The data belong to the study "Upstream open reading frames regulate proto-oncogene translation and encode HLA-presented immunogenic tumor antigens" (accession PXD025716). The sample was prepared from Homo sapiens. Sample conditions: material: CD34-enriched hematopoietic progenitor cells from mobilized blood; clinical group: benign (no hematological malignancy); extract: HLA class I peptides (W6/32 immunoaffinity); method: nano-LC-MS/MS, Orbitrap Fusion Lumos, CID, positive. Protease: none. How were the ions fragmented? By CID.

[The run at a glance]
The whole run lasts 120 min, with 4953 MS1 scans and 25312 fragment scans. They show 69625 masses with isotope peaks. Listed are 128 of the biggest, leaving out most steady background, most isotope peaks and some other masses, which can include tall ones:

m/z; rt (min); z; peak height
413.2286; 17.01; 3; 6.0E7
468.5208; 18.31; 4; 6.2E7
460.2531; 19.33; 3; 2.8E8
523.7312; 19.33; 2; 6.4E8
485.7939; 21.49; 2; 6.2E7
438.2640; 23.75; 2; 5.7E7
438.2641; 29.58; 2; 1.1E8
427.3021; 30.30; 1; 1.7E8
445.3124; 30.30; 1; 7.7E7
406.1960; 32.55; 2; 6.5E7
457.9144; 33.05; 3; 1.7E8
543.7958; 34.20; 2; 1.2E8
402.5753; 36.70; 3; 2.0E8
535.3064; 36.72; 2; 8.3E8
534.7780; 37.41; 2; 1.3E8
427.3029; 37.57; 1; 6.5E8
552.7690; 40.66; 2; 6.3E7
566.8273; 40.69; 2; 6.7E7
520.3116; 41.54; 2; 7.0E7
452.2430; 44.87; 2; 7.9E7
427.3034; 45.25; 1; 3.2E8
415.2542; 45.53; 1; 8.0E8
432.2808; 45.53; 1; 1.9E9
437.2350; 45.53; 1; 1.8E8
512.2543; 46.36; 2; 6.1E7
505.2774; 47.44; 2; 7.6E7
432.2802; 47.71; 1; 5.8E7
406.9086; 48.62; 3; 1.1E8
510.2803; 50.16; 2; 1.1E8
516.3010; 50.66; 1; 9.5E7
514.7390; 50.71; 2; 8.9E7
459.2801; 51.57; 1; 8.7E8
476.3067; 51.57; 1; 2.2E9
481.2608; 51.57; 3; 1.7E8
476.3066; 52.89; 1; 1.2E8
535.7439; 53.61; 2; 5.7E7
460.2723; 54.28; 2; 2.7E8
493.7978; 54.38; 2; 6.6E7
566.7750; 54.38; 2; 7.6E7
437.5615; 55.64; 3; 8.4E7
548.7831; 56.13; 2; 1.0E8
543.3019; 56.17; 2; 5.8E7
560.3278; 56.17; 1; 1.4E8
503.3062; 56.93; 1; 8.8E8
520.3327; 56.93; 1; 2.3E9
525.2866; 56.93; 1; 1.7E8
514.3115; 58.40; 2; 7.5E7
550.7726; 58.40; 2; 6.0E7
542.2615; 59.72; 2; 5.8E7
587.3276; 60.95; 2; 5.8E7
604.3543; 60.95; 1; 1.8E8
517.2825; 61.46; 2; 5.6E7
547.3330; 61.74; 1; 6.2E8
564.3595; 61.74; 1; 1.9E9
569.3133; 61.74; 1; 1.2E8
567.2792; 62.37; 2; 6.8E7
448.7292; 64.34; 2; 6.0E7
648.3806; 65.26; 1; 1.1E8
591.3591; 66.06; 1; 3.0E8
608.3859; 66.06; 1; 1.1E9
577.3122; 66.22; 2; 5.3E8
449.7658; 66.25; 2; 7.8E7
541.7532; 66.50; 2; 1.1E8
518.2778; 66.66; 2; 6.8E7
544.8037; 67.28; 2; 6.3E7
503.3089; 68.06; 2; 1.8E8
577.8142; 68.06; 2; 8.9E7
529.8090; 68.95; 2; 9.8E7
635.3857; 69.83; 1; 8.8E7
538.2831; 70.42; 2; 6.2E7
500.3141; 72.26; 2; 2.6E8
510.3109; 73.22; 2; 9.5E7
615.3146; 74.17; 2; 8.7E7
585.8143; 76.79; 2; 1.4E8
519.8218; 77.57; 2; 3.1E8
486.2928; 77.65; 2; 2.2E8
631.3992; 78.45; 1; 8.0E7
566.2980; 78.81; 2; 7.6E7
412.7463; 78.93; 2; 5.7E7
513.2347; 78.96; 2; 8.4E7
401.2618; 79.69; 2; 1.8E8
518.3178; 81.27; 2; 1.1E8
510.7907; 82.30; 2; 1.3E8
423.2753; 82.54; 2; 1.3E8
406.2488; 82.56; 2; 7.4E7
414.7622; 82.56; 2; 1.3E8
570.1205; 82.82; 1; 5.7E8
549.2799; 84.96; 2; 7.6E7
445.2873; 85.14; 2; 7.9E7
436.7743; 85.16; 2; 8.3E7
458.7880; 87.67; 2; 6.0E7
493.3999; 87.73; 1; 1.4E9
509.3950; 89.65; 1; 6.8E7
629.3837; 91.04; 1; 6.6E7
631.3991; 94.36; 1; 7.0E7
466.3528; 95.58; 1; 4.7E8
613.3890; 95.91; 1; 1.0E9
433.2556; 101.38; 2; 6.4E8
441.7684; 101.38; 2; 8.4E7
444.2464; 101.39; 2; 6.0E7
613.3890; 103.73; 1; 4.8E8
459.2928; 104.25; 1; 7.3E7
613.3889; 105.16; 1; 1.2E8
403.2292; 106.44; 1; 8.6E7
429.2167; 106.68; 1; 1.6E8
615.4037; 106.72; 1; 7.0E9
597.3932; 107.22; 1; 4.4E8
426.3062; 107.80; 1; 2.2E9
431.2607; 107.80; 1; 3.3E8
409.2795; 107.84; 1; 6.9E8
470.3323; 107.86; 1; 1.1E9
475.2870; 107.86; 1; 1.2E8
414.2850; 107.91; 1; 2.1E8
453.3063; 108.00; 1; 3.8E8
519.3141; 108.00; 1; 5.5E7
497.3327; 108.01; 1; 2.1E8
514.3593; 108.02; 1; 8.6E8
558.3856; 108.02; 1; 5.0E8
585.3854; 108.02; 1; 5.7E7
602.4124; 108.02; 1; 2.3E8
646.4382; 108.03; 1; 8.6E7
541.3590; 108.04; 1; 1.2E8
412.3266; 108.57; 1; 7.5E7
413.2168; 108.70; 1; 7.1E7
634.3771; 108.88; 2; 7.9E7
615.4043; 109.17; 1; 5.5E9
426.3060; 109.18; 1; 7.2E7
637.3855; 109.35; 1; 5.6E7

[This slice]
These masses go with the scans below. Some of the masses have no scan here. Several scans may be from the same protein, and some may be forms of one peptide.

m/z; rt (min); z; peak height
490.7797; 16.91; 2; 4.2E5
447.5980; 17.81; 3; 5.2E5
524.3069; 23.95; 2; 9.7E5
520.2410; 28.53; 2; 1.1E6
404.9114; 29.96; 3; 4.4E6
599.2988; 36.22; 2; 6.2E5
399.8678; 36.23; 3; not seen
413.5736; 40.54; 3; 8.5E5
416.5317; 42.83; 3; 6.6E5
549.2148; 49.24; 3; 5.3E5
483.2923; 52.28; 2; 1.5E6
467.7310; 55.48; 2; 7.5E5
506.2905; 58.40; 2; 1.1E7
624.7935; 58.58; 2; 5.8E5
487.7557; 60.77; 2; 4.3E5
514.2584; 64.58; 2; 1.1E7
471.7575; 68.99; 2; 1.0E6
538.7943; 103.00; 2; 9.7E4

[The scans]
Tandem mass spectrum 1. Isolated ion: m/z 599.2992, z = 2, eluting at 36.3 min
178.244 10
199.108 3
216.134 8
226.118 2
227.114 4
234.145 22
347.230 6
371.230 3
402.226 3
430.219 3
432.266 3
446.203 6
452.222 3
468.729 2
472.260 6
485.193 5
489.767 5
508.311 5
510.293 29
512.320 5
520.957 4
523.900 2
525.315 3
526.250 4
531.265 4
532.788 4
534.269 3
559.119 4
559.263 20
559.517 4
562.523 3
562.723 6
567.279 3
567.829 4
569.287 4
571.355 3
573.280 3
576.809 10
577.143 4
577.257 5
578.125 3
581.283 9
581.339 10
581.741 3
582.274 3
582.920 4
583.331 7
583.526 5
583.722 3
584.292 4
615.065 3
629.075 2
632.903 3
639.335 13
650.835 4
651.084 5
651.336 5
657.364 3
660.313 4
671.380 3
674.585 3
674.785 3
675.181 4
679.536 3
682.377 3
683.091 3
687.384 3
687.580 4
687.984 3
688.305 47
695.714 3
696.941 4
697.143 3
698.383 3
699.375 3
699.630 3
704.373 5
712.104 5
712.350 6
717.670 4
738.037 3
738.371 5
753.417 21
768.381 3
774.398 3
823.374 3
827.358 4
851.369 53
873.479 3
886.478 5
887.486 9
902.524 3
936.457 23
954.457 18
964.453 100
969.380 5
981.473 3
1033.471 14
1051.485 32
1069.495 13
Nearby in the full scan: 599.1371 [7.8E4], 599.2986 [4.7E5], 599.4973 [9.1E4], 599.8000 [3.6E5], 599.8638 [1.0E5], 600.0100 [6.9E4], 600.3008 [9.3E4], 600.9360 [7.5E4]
Leading candidate: SRWEEYISK
P(correct): 99%
Assigned peaks:
- 234.15: y2
- 347.23: y3
- 510.29: y4
- 639.34: y5
- 768.38: y6
- 954.46: y7
- 430.22: b3
- 559.26: b4
- 688.31: b5
- 851.37: b6
- 964.45: b7
- 1051.49: b8
- 526.25: b8^2+
- 216.13: y2-18
- 468.73: y7-18^2+
- 227.11: b2-17
- 1033.47: b8-18
- 402.23: a3
- 531.27: a4
- 660.31: a5
- 823.37: a6
- 936.46: a7

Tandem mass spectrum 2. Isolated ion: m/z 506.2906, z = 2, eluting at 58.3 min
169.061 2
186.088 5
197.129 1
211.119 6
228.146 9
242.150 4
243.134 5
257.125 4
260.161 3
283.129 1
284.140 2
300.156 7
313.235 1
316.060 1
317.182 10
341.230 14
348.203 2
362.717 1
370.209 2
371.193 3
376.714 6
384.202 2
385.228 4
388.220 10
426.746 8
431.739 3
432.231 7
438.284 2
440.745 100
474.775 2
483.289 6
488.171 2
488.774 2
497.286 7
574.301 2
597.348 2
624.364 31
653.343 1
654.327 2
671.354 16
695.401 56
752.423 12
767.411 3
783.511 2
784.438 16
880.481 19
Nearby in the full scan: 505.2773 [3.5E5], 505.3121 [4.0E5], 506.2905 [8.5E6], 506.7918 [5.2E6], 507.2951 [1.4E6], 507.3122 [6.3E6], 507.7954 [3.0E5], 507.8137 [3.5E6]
Leading candidate: ARLPWAGQL
P(correct): 99%
Assigned peaks:
- 260.16: y2
- 317.18: y3
- 388.22: y4
- 574.30: y5
- 671.35: y6
- 784.44: y7
- 228.15: b2
- 341.23: b3
- 438.28: b4
- 624.36: b5
- 695.40: b6
- 348.20: b6^2+
- 752.42: b7
- 376.71: b7^2+
- 880.48: b8
- 440.75: b8^2+
- 242.15: y2-18
- 243.13: y2-17
- 300.16: y3-17
- 370.21: y4-18
- 371.19: y4-17
- 654.33: y6-17
- 767.41: y7-17
- 211.12: b2-17
- 431.74: b8-18^2+
- 432.23: b8-17^2+
- 313.24: a3
- 497.29: parent-18^2+
- 186.09: GQ internal
- 257.13: AGQ internal
- 284.14: PW internal

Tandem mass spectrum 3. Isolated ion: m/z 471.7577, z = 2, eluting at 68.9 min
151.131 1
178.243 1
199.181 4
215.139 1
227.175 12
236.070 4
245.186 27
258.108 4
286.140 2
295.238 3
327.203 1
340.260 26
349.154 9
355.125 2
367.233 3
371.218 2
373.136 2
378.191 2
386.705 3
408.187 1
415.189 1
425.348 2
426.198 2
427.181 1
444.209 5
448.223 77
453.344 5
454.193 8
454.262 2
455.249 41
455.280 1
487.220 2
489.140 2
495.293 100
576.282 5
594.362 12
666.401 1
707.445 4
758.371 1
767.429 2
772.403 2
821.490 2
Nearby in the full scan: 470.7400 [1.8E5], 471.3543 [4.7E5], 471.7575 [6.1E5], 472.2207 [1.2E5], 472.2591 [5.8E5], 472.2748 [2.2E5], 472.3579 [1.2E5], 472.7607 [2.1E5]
Leading candidate: GLPVGAVINC
P(correct): 99%
Assigned peaks:
- 236.07: y2
- 349.15: y3
- 448.22: y4
- 576.28: y6
- 772.40: y8
- 367.23: b4
- 495.29: b6
- 594.36: b7
- 707.45: b8
- 821.49: b9
- 327.20: VIN internal

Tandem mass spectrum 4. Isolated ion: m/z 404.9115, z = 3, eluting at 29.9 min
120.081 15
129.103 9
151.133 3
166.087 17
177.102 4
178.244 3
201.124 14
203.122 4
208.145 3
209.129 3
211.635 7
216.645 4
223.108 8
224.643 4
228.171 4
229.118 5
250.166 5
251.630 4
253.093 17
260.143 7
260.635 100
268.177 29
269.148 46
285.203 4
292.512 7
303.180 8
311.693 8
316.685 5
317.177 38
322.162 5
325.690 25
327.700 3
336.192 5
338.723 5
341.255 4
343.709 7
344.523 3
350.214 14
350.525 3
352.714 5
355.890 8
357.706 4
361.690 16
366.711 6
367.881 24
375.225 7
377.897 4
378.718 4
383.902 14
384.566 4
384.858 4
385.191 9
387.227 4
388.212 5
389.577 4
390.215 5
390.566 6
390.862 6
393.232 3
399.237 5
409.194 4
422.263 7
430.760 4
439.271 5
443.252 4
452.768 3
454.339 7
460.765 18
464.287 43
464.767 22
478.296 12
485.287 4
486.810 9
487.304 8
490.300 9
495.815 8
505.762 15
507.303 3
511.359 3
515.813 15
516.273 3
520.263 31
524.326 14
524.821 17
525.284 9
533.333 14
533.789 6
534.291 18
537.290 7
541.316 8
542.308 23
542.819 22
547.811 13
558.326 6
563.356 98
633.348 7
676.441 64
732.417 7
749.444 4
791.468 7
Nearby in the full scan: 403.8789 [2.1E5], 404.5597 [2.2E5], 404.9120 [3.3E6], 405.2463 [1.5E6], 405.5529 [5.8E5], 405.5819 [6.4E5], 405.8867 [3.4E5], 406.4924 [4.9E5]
Leading candidate: KRHDLVKLGF
P(correct): 99%
Assigned peaks:
- 166.09: y1
- 223.11: y2
- 336.19: y3
- 464.29: y4
- 563.36: y5
- 676.44: y6
- 338.72: y6^2+
- 791.47: y7
- 464.77: y8^2+
- 542.82: y9^2+
- 285.20: b2
- 422.26: b3
- 211.64: b3^2+
- 537.29: b4
- 269.15: b4^2+
- 325.69: b5^2+
- 749.44: b6
- 375.23: b6^2+
- 439.27: b7^2+
- 495.82: b8^2+
- 524.33: b9^2+
- 268.18: b2-17
- 203.12: b3-17^2+
- 520.26: b4-17
- 260.14: b4-18^2+
- 260.64: b4-17^2+
- 633.35: b5-17
- 316.69: b5-18^2+
- 317.18: b5-17^2+
- 732.42: b6-17
- 366.71: b6-17^2+
- 430.76: b7-17^2+
- 486.81: b8-18^2+
- 487.30: b8-17^2+
- 515.81: b9-17^2+
- 399.24: parent-17^3+
- 201.12: DL-28 internal
- 228.17: VK internal
- 229.12: DL internal
- 253.09: HD internal
- 341.26: LVK internal
- 409.19: RHD internal
- 454.34: LVKL internal
- 120.08: immonium F

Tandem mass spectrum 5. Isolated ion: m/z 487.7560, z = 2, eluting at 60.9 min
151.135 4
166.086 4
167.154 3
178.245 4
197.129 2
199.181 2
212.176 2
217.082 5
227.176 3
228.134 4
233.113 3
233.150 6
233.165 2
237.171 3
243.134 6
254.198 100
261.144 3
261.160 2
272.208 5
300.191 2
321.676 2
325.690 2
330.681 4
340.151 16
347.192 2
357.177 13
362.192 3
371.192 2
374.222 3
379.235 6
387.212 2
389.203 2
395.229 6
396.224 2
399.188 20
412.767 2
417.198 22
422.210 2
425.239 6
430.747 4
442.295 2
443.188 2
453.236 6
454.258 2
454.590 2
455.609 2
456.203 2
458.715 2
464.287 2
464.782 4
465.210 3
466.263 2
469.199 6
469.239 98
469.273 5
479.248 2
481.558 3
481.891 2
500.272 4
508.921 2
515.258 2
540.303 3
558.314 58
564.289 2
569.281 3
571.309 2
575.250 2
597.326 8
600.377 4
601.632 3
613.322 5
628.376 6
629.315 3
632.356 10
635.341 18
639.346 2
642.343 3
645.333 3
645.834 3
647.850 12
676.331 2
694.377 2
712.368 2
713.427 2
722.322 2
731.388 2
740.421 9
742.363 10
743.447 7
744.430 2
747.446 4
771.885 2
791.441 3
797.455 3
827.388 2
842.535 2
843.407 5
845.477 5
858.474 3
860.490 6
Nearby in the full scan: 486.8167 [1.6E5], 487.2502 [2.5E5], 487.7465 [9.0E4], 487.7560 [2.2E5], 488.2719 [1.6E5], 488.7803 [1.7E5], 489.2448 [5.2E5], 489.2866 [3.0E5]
Leading candidate: SESLPVETL
P(correct): 99%
Assigned peaks:
- 233.15: y2
- 362.19: y3
- 558.31: y5
- 217.08: b2
- 417.20: b4
- 613.32: b6
- 742.36: b7
- 843.41: b8
- 540.30: y5-18
- 740.42: y7-18
- 399.19: b4-18
- 389.20: a4

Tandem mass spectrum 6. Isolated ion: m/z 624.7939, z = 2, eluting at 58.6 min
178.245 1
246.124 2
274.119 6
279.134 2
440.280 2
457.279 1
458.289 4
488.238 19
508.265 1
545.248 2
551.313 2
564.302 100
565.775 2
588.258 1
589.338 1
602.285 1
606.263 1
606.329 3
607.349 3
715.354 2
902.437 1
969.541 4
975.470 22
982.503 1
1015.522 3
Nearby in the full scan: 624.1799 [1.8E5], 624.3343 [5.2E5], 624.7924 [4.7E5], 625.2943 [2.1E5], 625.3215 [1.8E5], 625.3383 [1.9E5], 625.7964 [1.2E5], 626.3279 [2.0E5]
Leading candidate: SWPYGLHQNF
P(correct): 90%
Assigned peaks:
- 545.25: y4
- 715.35: y6
- 975.47: y8
- 488.24: y8^2+
- 274.12: b2
- 246.12: a2

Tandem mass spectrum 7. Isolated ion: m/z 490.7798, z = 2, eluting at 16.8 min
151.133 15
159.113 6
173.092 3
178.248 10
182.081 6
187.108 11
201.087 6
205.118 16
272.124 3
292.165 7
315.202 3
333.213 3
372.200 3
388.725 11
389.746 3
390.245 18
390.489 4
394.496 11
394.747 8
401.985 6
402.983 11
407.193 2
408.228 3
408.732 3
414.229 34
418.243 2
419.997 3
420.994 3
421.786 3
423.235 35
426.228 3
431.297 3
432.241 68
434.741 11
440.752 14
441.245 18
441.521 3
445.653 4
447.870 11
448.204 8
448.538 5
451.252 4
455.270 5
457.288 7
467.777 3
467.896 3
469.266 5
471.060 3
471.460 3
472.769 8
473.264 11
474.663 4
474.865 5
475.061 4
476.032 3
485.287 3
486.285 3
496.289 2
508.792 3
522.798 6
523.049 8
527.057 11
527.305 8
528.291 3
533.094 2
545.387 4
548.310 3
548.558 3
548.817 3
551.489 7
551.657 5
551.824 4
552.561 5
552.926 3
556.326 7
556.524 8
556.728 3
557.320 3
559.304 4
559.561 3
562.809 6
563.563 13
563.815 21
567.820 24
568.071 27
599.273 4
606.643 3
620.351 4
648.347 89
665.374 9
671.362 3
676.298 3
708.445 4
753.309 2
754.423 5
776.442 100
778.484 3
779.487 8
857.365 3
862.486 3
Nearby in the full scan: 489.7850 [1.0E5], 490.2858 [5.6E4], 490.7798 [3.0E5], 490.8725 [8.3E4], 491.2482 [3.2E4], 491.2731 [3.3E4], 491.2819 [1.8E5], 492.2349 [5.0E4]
Leading candidate: GRASLYKSV
P(correct): 50%
Alternative assignments: GRASIYKSV 50%
Leucine and isoleucine cannot be told apart here.
Assigned peaks (first sequence):
- 205.12: y2
- 333.21: y3
- 372.20: b4
- 485.29: b5
- 648.35: b6
- 776.44: b7
- 388.73: b7^2+
- 432.24: b8^2+
- 187.11: y2-18
- 315.20: y3-18
- 423.24: b8-18^2+
- 457.29: a5
- 620.35: a6

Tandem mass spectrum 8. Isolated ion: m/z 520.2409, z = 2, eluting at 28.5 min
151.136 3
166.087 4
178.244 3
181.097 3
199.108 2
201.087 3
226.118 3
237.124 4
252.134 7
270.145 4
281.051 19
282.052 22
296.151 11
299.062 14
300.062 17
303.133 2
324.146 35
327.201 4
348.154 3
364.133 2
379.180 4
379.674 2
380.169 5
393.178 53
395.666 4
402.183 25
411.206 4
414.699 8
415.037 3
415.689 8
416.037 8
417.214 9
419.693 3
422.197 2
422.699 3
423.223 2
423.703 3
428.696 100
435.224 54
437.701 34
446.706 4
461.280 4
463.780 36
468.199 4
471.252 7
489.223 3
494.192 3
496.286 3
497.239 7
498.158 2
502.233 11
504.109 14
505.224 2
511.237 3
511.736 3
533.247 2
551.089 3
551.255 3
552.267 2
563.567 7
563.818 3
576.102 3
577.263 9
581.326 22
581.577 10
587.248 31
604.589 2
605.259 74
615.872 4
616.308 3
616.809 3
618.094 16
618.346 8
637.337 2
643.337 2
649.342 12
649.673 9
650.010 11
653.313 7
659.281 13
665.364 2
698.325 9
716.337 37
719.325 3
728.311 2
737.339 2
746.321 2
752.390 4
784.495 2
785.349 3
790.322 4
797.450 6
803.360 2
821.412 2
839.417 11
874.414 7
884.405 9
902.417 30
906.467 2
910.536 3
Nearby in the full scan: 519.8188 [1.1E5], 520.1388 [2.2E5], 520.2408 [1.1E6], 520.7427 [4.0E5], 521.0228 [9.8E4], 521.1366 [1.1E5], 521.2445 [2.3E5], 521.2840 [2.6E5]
Leading candidate: HWGSHPTAF
P(correct): 99%
Assigned peaks:
- 166.09: y1
- 237.12: y2
- 435.22: y4
- 716.34: y7
- 902.42: y8
- 324.15: b2
- 468.20: b4
- 605.26: b5
- 303.13: b5^2+
- 803.36: b7
- 402.18: b7^2+
- 437.70: b8^2+
- 417.21: y4-18
- 698.33: y7-18
- 884.41: y8-18
- 587.25: b5-18
- 785.35: b7-18
- 393.18: b7-18^2+
- 428.70: b8-18^2+
- 296.15: a2
- 577.26: a5
- 511.24: parent-18^2+
- 181.10: PT-18 internal
- 199.11: PT internal
- 252.13: PTA-18 internal
- 270.15: PTA internal
- 511.74: parent-18^2+ iso1

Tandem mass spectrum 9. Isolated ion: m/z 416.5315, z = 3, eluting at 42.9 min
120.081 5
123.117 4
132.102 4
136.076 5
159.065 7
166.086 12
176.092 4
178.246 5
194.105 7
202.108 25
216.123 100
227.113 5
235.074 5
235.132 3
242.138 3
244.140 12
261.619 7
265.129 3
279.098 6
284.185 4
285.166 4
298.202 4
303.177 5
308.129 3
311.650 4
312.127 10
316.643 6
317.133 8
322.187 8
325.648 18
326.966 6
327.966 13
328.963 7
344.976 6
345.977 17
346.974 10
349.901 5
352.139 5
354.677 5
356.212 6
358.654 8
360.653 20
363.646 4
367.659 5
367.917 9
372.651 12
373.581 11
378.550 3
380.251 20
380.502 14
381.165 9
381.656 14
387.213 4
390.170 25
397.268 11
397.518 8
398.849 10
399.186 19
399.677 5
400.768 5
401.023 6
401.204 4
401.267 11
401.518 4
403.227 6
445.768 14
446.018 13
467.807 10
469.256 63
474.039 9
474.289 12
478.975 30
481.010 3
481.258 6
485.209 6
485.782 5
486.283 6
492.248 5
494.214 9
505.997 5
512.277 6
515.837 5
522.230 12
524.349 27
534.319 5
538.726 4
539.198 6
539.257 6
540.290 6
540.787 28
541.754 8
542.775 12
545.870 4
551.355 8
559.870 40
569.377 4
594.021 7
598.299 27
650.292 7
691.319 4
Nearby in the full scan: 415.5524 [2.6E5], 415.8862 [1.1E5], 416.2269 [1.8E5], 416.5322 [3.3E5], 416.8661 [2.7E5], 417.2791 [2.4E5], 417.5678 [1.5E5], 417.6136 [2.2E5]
Leading candidate: SRYDQEFRF
P(correct): 99%
Assigned peaks:
- 166.09: y1
- 322.19: y2
- 469.26: y3
- 235.13: y3^2+
- 598.30: y4
- 244.14: b2
- 522.23: b4
- 261.62: b4^2+
- 650.29: b5
- 325.65: b5^2+
- 390.17: b6^2+
- 541.75: b8^2+
- 354.68: y5-18^2+
- 494.21: y7-17^2+
- 227.11: b2-17
- 316.64: b5-18^2+
- 317.13: b5-17^2+
- 381.17: b6-18^2+
- 381.66: b6-17^2+
- 120.08: immonium F
- 136.08: immonium Y

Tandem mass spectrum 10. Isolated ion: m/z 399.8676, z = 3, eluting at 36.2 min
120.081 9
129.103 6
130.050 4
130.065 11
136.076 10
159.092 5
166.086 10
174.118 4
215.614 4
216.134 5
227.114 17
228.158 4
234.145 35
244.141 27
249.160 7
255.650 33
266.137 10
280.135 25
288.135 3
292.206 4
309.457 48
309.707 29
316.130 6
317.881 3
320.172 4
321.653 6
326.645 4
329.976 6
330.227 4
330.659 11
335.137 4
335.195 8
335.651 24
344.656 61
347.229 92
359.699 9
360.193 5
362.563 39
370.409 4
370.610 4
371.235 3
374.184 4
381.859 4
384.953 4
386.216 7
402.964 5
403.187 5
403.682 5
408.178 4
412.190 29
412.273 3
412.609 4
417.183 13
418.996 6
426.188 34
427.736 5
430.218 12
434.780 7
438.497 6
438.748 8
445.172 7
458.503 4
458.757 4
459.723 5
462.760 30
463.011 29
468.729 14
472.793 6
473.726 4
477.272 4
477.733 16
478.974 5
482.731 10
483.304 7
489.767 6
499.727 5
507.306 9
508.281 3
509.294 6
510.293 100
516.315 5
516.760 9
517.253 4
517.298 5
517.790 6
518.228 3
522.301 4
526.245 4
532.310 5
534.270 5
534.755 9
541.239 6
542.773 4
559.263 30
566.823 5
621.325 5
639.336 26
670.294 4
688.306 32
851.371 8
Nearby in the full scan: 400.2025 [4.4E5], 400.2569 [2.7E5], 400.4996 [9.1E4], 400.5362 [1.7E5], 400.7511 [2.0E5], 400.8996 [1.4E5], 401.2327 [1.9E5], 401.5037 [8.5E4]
Same neutral mass as scan 1, at another charge and at about the same time. Shared peaks include that scan's b4, b5, b6, b8^2+, y2, y3, y4 and y5.
Leading candidate: SRWEEYISK
P(correct): 99%
Assigned peaks:
- 234.15: y2
- 347.23: y3
- 174.12: y3^2+
- 510.29: y4
- 255.65: y4^2+
- 639.34: y5
- 320.17: y5^2+
- 477.73: y7^2+
- 244.14: b2
- 430.22: b3
- 215.61: b3^2+
- 559.26: b4
- 280.14: b4^2+
- 688.31: b5
- 344.66: b5^2+
- 851.37: b6
- 426.19: b6^2+
- 482.73: b7^2+
- 526.25: b8^2+
- 129.10: y1-18
- 216.13: y2-18
- 621.33: y5-18
- 468.73: y7-18^2+
- 227.11: b2-17
- 670.29: b5-18
- 335.65: b5-18^2+
- 417.18: b6-18^2+
- 473.73: b7-18^2+
- 288.14: WE-28 internal
- 316.13: WE internal
- 445.17: WEE internal
- 136.08: immonium Y
- 159.09: immonium W

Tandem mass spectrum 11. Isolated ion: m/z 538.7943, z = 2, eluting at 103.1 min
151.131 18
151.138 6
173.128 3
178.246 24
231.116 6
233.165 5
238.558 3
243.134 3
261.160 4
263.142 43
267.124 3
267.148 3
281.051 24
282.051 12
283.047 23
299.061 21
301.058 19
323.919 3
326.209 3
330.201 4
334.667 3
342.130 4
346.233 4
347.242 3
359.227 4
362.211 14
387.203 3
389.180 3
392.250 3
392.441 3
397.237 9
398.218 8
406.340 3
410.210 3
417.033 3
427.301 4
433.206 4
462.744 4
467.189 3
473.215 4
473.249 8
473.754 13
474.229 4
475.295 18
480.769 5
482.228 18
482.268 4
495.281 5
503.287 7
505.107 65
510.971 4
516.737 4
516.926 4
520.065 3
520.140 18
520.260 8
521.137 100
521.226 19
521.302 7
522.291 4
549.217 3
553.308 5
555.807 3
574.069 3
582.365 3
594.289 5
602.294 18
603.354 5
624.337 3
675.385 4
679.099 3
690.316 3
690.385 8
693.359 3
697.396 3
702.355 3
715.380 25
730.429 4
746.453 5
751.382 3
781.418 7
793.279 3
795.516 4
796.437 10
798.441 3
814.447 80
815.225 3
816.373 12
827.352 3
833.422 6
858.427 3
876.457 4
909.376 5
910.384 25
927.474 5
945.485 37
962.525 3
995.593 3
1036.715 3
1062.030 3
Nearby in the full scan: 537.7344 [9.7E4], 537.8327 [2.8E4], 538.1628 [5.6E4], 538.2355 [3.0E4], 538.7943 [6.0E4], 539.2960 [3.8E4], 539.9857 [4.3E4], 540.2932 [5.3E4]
Leading candidate: SLWSQLVML
P(correct): 99%
Assigned peaks:
- 263.14: y2
- 362.21: y3
- 475.30: y4
- 603.35: y5
- 690.39: y6
- 876.46: y7
- 387.20: b3
- 602.29: b5
- 715.38: b6
- 814.45: b7
- 945.49: b8
- 796.44: b7-18
- 927.47: b8-18
- 173.13: a2

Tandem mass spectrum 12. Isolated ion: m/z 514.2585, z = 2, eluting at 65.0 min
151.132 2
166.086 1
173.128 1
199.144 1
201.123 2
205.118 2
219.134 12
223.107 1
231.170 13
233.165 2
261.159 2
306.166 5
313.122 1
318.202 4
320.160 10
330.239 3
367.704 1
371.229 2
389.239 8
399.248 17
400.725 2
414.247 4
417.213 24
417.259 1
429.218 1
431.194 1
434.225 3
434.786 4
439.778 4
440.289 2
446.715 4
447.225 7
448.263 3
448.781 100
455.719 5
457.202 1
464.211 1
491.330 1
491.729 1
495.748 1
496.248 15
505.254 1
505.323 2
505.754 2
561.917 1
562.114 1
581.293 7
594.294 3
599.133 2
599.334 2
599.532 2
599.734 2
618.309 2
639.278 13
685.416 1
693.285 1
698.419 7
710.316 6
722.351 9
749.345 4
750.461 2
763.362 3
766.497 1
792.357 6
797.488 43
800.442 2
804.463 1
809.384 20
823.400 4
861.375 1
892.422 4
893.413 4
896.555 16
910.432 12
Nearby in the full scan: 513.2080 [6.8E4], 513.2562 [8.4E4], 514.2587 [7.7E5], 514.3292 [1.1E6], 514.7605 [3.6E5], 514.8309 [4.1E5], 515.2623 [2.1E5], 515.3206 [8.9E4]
Leading candidate: FIGEFQTSV
P(correct): 99%
Assigned peaks:
- 205.12: y2
- 306.17: y3
- 434.23: y4
- 581.29: y5
- 261.16: b2
- 447.23: b4
- 594.29: b5
- 722.35: b6
- 823.40: b7
- 910.43: b8
- 749.35: y7-18
- 429.22: b4-18
- 892.42: b8-18
- 893.41: b8-17
- 233.17: a2
- 505.25: parent-18^2+
Looks chimeric with: VFDNYAVTV (2+), giving y2 219.13, y3 318.20, y4 389.24, b5 639.28, b6 710.32, b7 809.38

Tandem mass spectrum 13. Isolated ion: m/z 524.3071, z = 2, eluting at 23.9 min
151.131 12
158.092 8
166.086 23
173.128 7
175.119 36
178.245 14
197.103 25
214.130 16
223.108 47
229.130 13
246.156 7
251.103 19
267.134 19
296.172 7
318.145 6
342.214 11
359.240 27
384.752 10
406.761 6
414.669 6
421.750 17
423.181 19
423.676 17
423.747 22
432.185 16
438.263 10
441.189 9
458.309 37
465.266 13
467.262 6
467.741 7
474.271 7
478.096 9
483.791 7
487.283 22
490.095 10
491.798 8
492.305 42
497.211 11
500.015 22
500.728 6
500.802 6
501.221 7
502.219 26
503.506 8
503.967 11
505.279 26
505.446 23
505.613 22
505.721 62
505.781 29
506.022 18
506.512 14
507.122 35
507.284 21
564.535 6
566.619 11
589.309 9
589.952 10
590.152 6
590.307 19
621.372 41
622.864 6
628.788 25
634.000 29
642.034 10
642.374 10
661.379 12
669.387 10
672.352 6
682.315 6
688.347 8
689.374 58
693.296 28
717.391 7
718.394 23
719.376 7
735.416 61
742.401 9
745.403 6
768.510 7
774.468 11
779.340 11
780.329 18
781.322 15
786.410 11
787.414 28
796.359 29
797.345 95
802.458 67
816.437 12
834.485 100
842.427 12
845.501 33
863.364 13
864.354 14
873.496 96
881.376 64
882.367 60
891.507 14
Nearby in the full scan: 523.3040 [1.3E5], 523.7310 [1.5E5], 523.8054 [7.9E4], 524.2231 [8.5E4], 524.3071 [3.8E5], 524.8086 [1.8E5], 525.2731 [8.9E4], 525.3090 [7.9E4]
Leading candidate: GRVNYVLAR
P(correct): 99%
Assigned peaks:
- 175.12: y1
- 246.16: y2
- 359.24: y3
- 458.31: y4
- 621.37: y5
- 735.42: y6
- 834.49: y7
- 214.13: b2
- 590.31: b5
- 689.37: b6
- 802.46: b7
- 873.50: b8
- 158.09: y1-17
- 229.13: y2-17
- 342.21: y3-17
- 718.39: y6-17
- 487.28: y8-17^2+
- 197.10: b2-17
- 296.17: b3-17
- 672.35: b6-17
- 661.38: a6
- 774.47: a7
- 845.50: a8
Looks chimeric with: SYNRGDSTF (2+), giving y1 166.09, b2 251.10, y2 267.13, y6 682.32, b6 693.30, b7 780.33, y7 796.36, b8 881.38

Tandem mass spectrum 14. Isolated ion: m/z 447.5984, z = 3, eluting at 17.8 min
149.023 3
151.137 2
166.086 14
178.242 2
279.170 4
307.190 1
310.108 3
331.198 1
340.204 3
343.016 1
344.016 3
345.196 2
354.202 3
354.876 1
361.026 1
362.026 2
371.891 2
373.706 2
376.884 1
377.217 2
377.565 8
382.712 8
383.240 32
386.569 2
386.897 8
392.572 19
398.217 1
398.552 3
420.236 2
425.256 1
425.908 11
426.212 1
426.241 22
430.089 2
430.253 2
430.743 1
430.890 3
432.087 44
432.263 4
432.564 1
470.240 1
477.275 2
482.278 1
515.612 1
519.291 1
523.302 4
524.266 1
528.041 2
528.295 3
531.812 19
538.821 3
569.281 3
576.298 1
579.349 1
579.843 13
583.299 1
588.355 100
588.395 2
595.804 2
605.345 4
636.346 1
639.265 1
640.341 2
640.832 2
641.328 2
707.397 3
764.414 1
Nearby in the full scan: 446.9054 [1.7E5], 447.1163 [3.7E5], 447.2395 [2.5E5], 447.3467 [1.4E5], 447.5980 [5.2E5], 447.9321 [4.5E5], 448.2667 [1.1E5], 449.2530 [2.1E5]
Leading candidate: KRIHKDGQVLF
P(correct): 75%
Assigned peaks:
- 166.09: y1
- 279.17: y2
- 482.28: b8^2+
- 531.81: b9^2+
- 588.36: b10^2+
- 523.30: b9-17^2+
- 579.35: b10-18^2+
- 579.84: b10-17^2+

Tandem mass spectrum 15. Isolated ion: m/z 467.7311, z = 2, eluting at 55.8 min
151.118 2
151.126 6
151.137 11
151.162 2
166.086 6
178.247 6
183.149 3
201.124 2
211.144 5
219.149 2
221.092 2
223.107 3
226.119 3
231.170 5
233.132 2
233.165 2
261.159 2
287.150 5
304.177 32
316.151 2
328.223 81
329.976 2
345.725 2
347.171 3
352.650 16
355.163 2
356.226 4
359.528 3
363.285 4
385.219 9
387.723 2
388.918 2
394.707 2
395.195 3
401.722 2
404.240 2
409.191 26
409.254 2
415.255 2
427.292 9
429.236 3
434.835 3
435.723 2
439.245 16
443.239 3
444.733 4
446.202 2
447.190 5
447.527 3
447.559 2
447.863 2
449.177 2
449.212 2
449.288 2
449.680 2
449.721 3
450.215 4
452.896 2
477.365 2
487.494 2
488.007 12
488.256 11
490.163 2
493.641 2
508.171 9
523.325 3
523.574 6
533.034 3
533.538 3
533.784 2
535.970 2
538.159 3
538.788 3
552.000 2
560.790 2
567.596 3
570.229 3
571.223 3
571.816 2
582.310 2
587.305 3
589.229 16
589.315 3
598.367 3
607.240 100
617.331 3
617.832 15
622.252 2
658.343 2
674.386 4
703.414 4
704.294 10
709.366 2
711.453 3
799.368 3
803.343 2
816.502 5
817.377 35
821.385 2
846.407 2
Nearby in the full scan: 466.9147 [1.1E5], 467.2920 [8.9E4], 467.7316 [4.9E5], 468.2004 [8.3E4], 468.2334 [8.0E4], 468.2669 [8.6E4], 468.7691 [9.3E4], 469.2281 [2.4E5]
Leading candidate: SM(ox)SADVPLV
P(correct): 85%
Assigned peaks:
- 231.17: y2
- 328.22: y3
- 427.29: y4
- 508.17: b5
- 607.24: b6
- 704.29: b7
- 817.38: b8
- 490.16: b5-18
- 589.23: b6-18
- 799.37: b8-18
- 183.15: PL-28 internal
- 211.14: PL internal

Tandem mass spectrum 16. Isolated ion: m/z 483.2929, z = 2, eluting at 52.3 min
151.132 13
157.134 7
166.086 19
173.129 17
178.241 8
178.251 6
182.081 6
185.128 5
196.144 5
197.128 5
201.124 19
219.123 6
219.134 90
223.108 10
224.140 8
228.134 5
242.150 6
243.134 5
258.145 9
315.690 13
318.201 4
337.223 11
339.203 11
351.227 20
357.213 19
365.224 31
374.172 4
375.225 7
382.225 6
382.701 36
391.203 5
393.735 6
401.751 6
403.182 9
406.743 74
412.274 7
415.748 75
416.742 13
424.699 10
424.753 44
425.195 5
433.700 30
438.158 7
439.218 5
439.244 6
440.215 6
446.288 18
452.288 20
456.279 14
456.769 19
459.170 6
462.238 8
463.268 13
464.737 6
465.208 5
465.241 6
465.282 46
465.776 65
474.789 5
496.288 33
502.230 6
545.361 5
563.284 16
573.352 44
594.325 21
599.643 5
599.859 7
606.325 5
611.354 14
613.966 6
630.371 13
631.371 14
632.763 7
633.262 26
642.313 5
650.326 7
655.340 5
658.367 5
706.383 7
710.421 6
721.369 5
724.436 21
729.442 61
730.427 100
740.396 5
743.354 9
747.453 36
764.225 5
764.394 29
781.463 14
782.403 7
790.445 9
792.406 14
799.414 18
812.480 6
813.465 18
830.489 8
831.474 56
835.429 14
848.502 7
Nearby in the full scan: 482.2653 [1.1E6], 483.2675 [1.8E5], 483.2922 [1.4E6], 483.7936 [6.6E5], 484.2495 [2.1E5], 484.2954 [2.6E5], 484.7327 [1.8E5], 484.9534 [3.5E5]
Leading candidate: QLLHVGVTV
P(correct): 99%
Assigned peaks:
- 219.13: y2
- 318.20: y3
- 375.23: y4
- 611.35: y6
- 724.44: y7
- 242.15: b2
- 747.45: b7
- 848.50: b8
- 424.75: b8^2+
- 201.12: y2-18
- 357.21: y4-18
- 456.28: y5-18
- 224.14: b2-18
- 337.22: b3-18
- 573.35: b5-18
- 630.37: b6-18
- 315.69: b6-18^2+
- 729.44: b7-18
- 730.43: b7-17
- 365.22: b7-18^2+
- 830.49: b8-18
- 831.47: b8-17
- 415.75: b8-18^2+
- 258.15: GVT internal

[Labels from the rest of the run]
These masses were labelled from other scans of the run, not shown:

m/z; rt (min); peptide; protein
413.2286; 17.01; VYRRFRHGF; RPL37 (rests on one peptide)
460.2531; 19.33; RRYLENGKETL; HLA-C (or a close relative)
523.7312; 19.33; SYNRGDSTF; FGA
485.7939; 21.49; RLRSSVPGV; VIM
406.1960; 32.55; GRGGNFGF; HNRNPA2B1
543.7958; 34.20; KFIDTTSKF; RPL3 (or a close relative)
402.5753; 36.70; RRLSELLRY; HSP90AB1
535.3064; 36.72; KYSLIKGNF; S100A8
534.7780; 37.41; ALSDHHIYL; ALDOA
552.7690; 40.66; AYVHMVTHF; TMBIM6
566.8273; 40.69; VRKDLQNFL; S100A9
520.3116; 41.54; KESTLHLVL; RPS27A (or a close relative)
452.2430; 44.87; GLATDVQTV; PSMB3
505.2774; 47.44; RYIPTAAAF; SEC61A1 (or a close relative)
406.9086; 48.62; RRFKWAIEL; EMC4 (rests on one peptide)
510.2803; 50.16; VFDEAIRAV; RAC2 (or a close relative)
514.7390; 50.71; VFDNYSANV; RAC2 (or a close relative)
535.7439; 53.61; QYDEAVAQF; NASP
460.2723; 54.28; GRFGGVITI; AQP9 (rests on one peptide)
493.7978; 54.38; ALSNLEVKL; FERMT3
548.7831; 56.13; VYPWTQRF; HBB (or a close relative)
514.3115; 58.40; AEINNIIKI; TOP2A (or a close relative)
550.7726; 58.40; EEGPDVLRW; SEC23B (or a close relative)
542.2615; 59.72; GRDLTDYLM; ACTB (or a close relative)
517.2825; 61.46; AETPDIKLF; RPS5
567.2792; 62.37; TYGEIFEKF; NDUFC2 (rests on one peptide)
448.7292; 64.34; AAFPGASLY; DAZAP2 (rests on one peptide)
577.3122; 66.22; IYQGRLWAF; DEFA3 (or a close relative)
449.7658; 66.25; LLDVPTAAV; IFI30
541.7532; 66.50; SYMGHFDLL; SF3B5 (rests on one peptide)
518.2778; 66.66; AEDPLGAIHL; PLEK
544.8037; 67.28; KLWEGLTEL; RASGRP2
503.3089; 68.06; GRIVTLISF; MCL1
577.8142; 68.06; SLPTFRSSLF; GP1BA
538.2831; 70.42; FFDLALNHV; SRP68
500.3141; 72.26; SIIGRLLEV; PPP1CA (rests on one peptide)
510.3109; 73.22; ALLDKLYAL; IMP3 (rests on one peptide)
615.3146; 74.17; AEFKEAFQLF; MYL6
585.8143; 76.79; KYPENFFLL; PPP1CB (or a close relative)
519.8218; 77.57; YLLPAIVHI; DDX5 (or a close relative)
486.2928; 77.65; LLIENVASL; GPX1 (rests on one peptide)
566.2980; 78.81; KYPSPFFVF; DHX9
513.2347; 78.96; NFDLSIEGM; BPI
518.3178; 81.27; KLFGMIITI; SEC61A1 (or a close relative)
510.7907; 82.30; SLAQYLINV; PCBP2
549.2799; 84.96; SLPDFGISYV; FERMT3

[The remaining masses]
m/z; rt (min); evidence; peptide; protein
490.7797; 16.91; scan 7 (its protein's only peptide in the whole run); GRASLYKSV (I or L uncertain); FMO1 (or a close relative) (rests on one peptide)
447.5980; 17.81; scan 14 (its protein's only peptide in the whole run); KRIHKDGQVLF (uncertain); RASSF5, if the peptide is right (rests on one peptide)
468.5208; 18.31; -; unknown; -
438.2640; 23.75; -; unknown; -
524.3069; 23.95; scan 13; GRVNYVLAR; AQR
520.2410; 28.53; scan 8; HWGSHPTAF; TAP1
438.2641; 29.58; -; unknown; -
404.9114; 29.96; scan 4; KRHDLVKLGF; AQR
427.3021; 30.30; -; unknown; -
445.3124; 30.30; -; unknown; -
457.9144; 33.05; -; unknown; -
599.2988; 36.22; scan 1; SRWEEYISK; AQR
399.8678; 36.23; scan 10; SRWEEYISK; AQR
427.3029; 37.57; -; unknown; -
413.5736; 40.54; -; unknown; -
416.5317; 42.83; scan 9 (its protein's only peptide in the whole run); SRYDQEFRF; BSPRY (rests on one peptide)
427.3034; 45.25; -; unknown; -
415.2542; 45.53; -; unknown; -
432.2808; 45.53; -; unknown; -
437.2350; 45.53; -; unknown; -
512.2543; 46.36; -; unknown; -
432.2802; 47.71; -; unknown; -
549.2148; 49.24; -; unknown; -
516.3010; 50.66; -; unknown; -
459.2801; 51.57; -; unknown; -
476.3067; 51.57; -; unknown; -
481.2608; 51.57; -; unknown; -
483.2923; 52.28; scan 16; QLLHVGVTV; CEP97
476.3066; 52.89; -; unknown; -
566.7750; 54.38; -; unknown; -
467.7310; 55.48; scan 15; SM(ox)SADVPLV; PCNA
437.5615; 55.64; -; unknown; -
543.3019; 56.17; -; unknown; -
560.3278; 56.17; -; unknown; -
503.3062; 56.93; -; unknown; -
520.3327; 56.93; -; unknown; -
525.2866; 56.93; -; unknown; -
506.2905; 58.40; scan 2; ARLPWAGQL; PBXIP1
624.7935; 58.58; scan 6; SWPYGLHQNF; TUT4
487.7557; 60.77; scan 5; SESLPVETL; PBXIP1
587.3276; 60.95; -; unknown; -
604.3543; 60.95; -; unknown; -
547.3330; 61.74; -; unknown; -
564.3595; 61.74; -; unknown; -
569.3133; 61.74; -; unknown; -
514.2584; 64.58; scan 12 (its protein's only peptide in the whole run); FIGEFQTSV; CPNE2 (rests on one peptide)
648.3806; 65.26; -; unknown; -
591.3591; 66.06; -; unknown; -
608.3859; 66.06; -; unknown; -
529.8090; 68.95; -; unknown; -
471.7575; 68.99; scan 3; GLPVGAVINC; RPL23
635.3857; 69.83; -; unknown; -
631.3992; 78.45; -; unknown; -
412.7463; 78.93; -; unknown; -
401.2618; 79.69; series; likely a PEG-type polymer or detergent, one of a series with steps of C2H4O; -
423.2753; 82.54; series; likely a PEG-type polymer or detergent, one of a series with steps of C2H4O; -
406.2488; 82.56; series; likely a PEG-type polymer or detergent, one of a series with steps of C2H4O; -
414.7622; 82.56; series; likely a PEG-type polymer or detergent, one of a series with steps of C2H4O; -
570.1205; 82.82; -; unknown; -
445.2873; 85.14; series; likely a PEG-type polymer or detergent, one of a series with steps of C2H4O; -
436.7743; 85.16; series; likely a PEG-type polymer or detergent, one of a series with steps of C2H4O; -
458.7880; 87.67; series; likely a PEG-type polymer or detergent, one of a series with steps of C2H4O; -
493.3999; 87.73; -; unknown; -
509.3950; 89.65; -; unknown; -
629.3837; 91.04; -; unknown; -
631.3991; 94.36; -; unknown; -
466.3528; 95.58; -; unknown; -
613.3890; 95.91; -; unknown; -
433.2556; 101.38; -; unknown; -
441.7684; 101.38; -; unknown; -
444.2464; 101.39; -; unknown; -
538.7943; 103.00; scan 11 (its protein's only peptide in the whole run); SLWSQLVML; AGPAT3 (rests on one peptide)
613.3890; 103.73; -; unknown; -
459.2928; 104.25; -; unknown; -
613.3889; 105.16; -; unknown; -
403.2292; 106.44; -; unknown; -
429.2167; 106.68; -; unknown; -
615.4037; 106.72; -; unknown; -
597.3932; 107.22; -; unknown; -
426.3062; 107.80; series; likely a PEG-type polymer or detergent, one of a series with steps of C2H4O; -
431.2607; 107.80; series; likely a PEG-type polymer or detergent, one of a series with steps of C2H4O; -
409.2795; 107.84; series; likely a PEG-type polymer or detergent, one of a series with steps of C2H4O; -
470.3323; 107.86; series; likely a PEG-type polymer or detergent, one of a series with steps of C2H4O; -
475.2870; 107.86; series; likely a PEG-type polymer or detergent, one of a series with steps of C2H4O; -
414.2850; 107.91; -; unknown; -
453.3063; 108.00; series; likely a PEG-type polymer or detergent, one of a series with steps of C2H4O; -
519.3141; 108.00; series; likely a PEG-type polymer or detergent, one of a series with steps of C2H4O; -
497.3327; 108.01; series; likely a PEG-type polymer or detergent, one of a series with steps of C2H4O; -
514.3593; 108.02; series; likely a PEG-type polymer or detergent, one of a series with steps of C2H4O; -
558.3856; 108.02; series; likely a PEG-type polymer or detergent, one of a series with steps of C2H4O; -
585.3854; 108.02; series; likely a PEG-type polymer or detergent, one of a series with steps of C2H4O; -
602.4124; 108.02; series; likely a PEG-type polymer or detergent, one of a series with steps of C2H4O; -
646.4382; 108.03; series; likely a PEG-type polymer or detergent, one of a series with steps of C2H4O; -
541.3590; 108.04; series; likely a PEG-type polymer or detergent, one of a series with steps of C2H4O; -
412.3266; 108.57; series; likely a PEG-type polymer or detergent, one of a series with steps of C2H4O; -
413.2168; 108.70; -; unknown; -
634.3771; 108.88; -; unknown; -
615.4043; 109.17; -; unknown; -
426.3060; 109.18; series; likely a PEG-type polymer or detergent, one of a series with steps of C2H4O; -
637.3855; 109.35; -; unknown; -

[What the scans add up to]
- Scans 1, 4, 10 and 13: 3 peptides of RNA helicase aquarius (AQR, O60306). These scans cover residues 896-904, 942-950 and 1045-1054 of its 1485 residues.
- Scans 2 and 5: 2 peptides of Pre-B-cell leukemia transcription factor-interacting protein 1 (PBXIP1, Q96AQ6). These scans cover residues 16-24 and 624-632 of its 731 residues.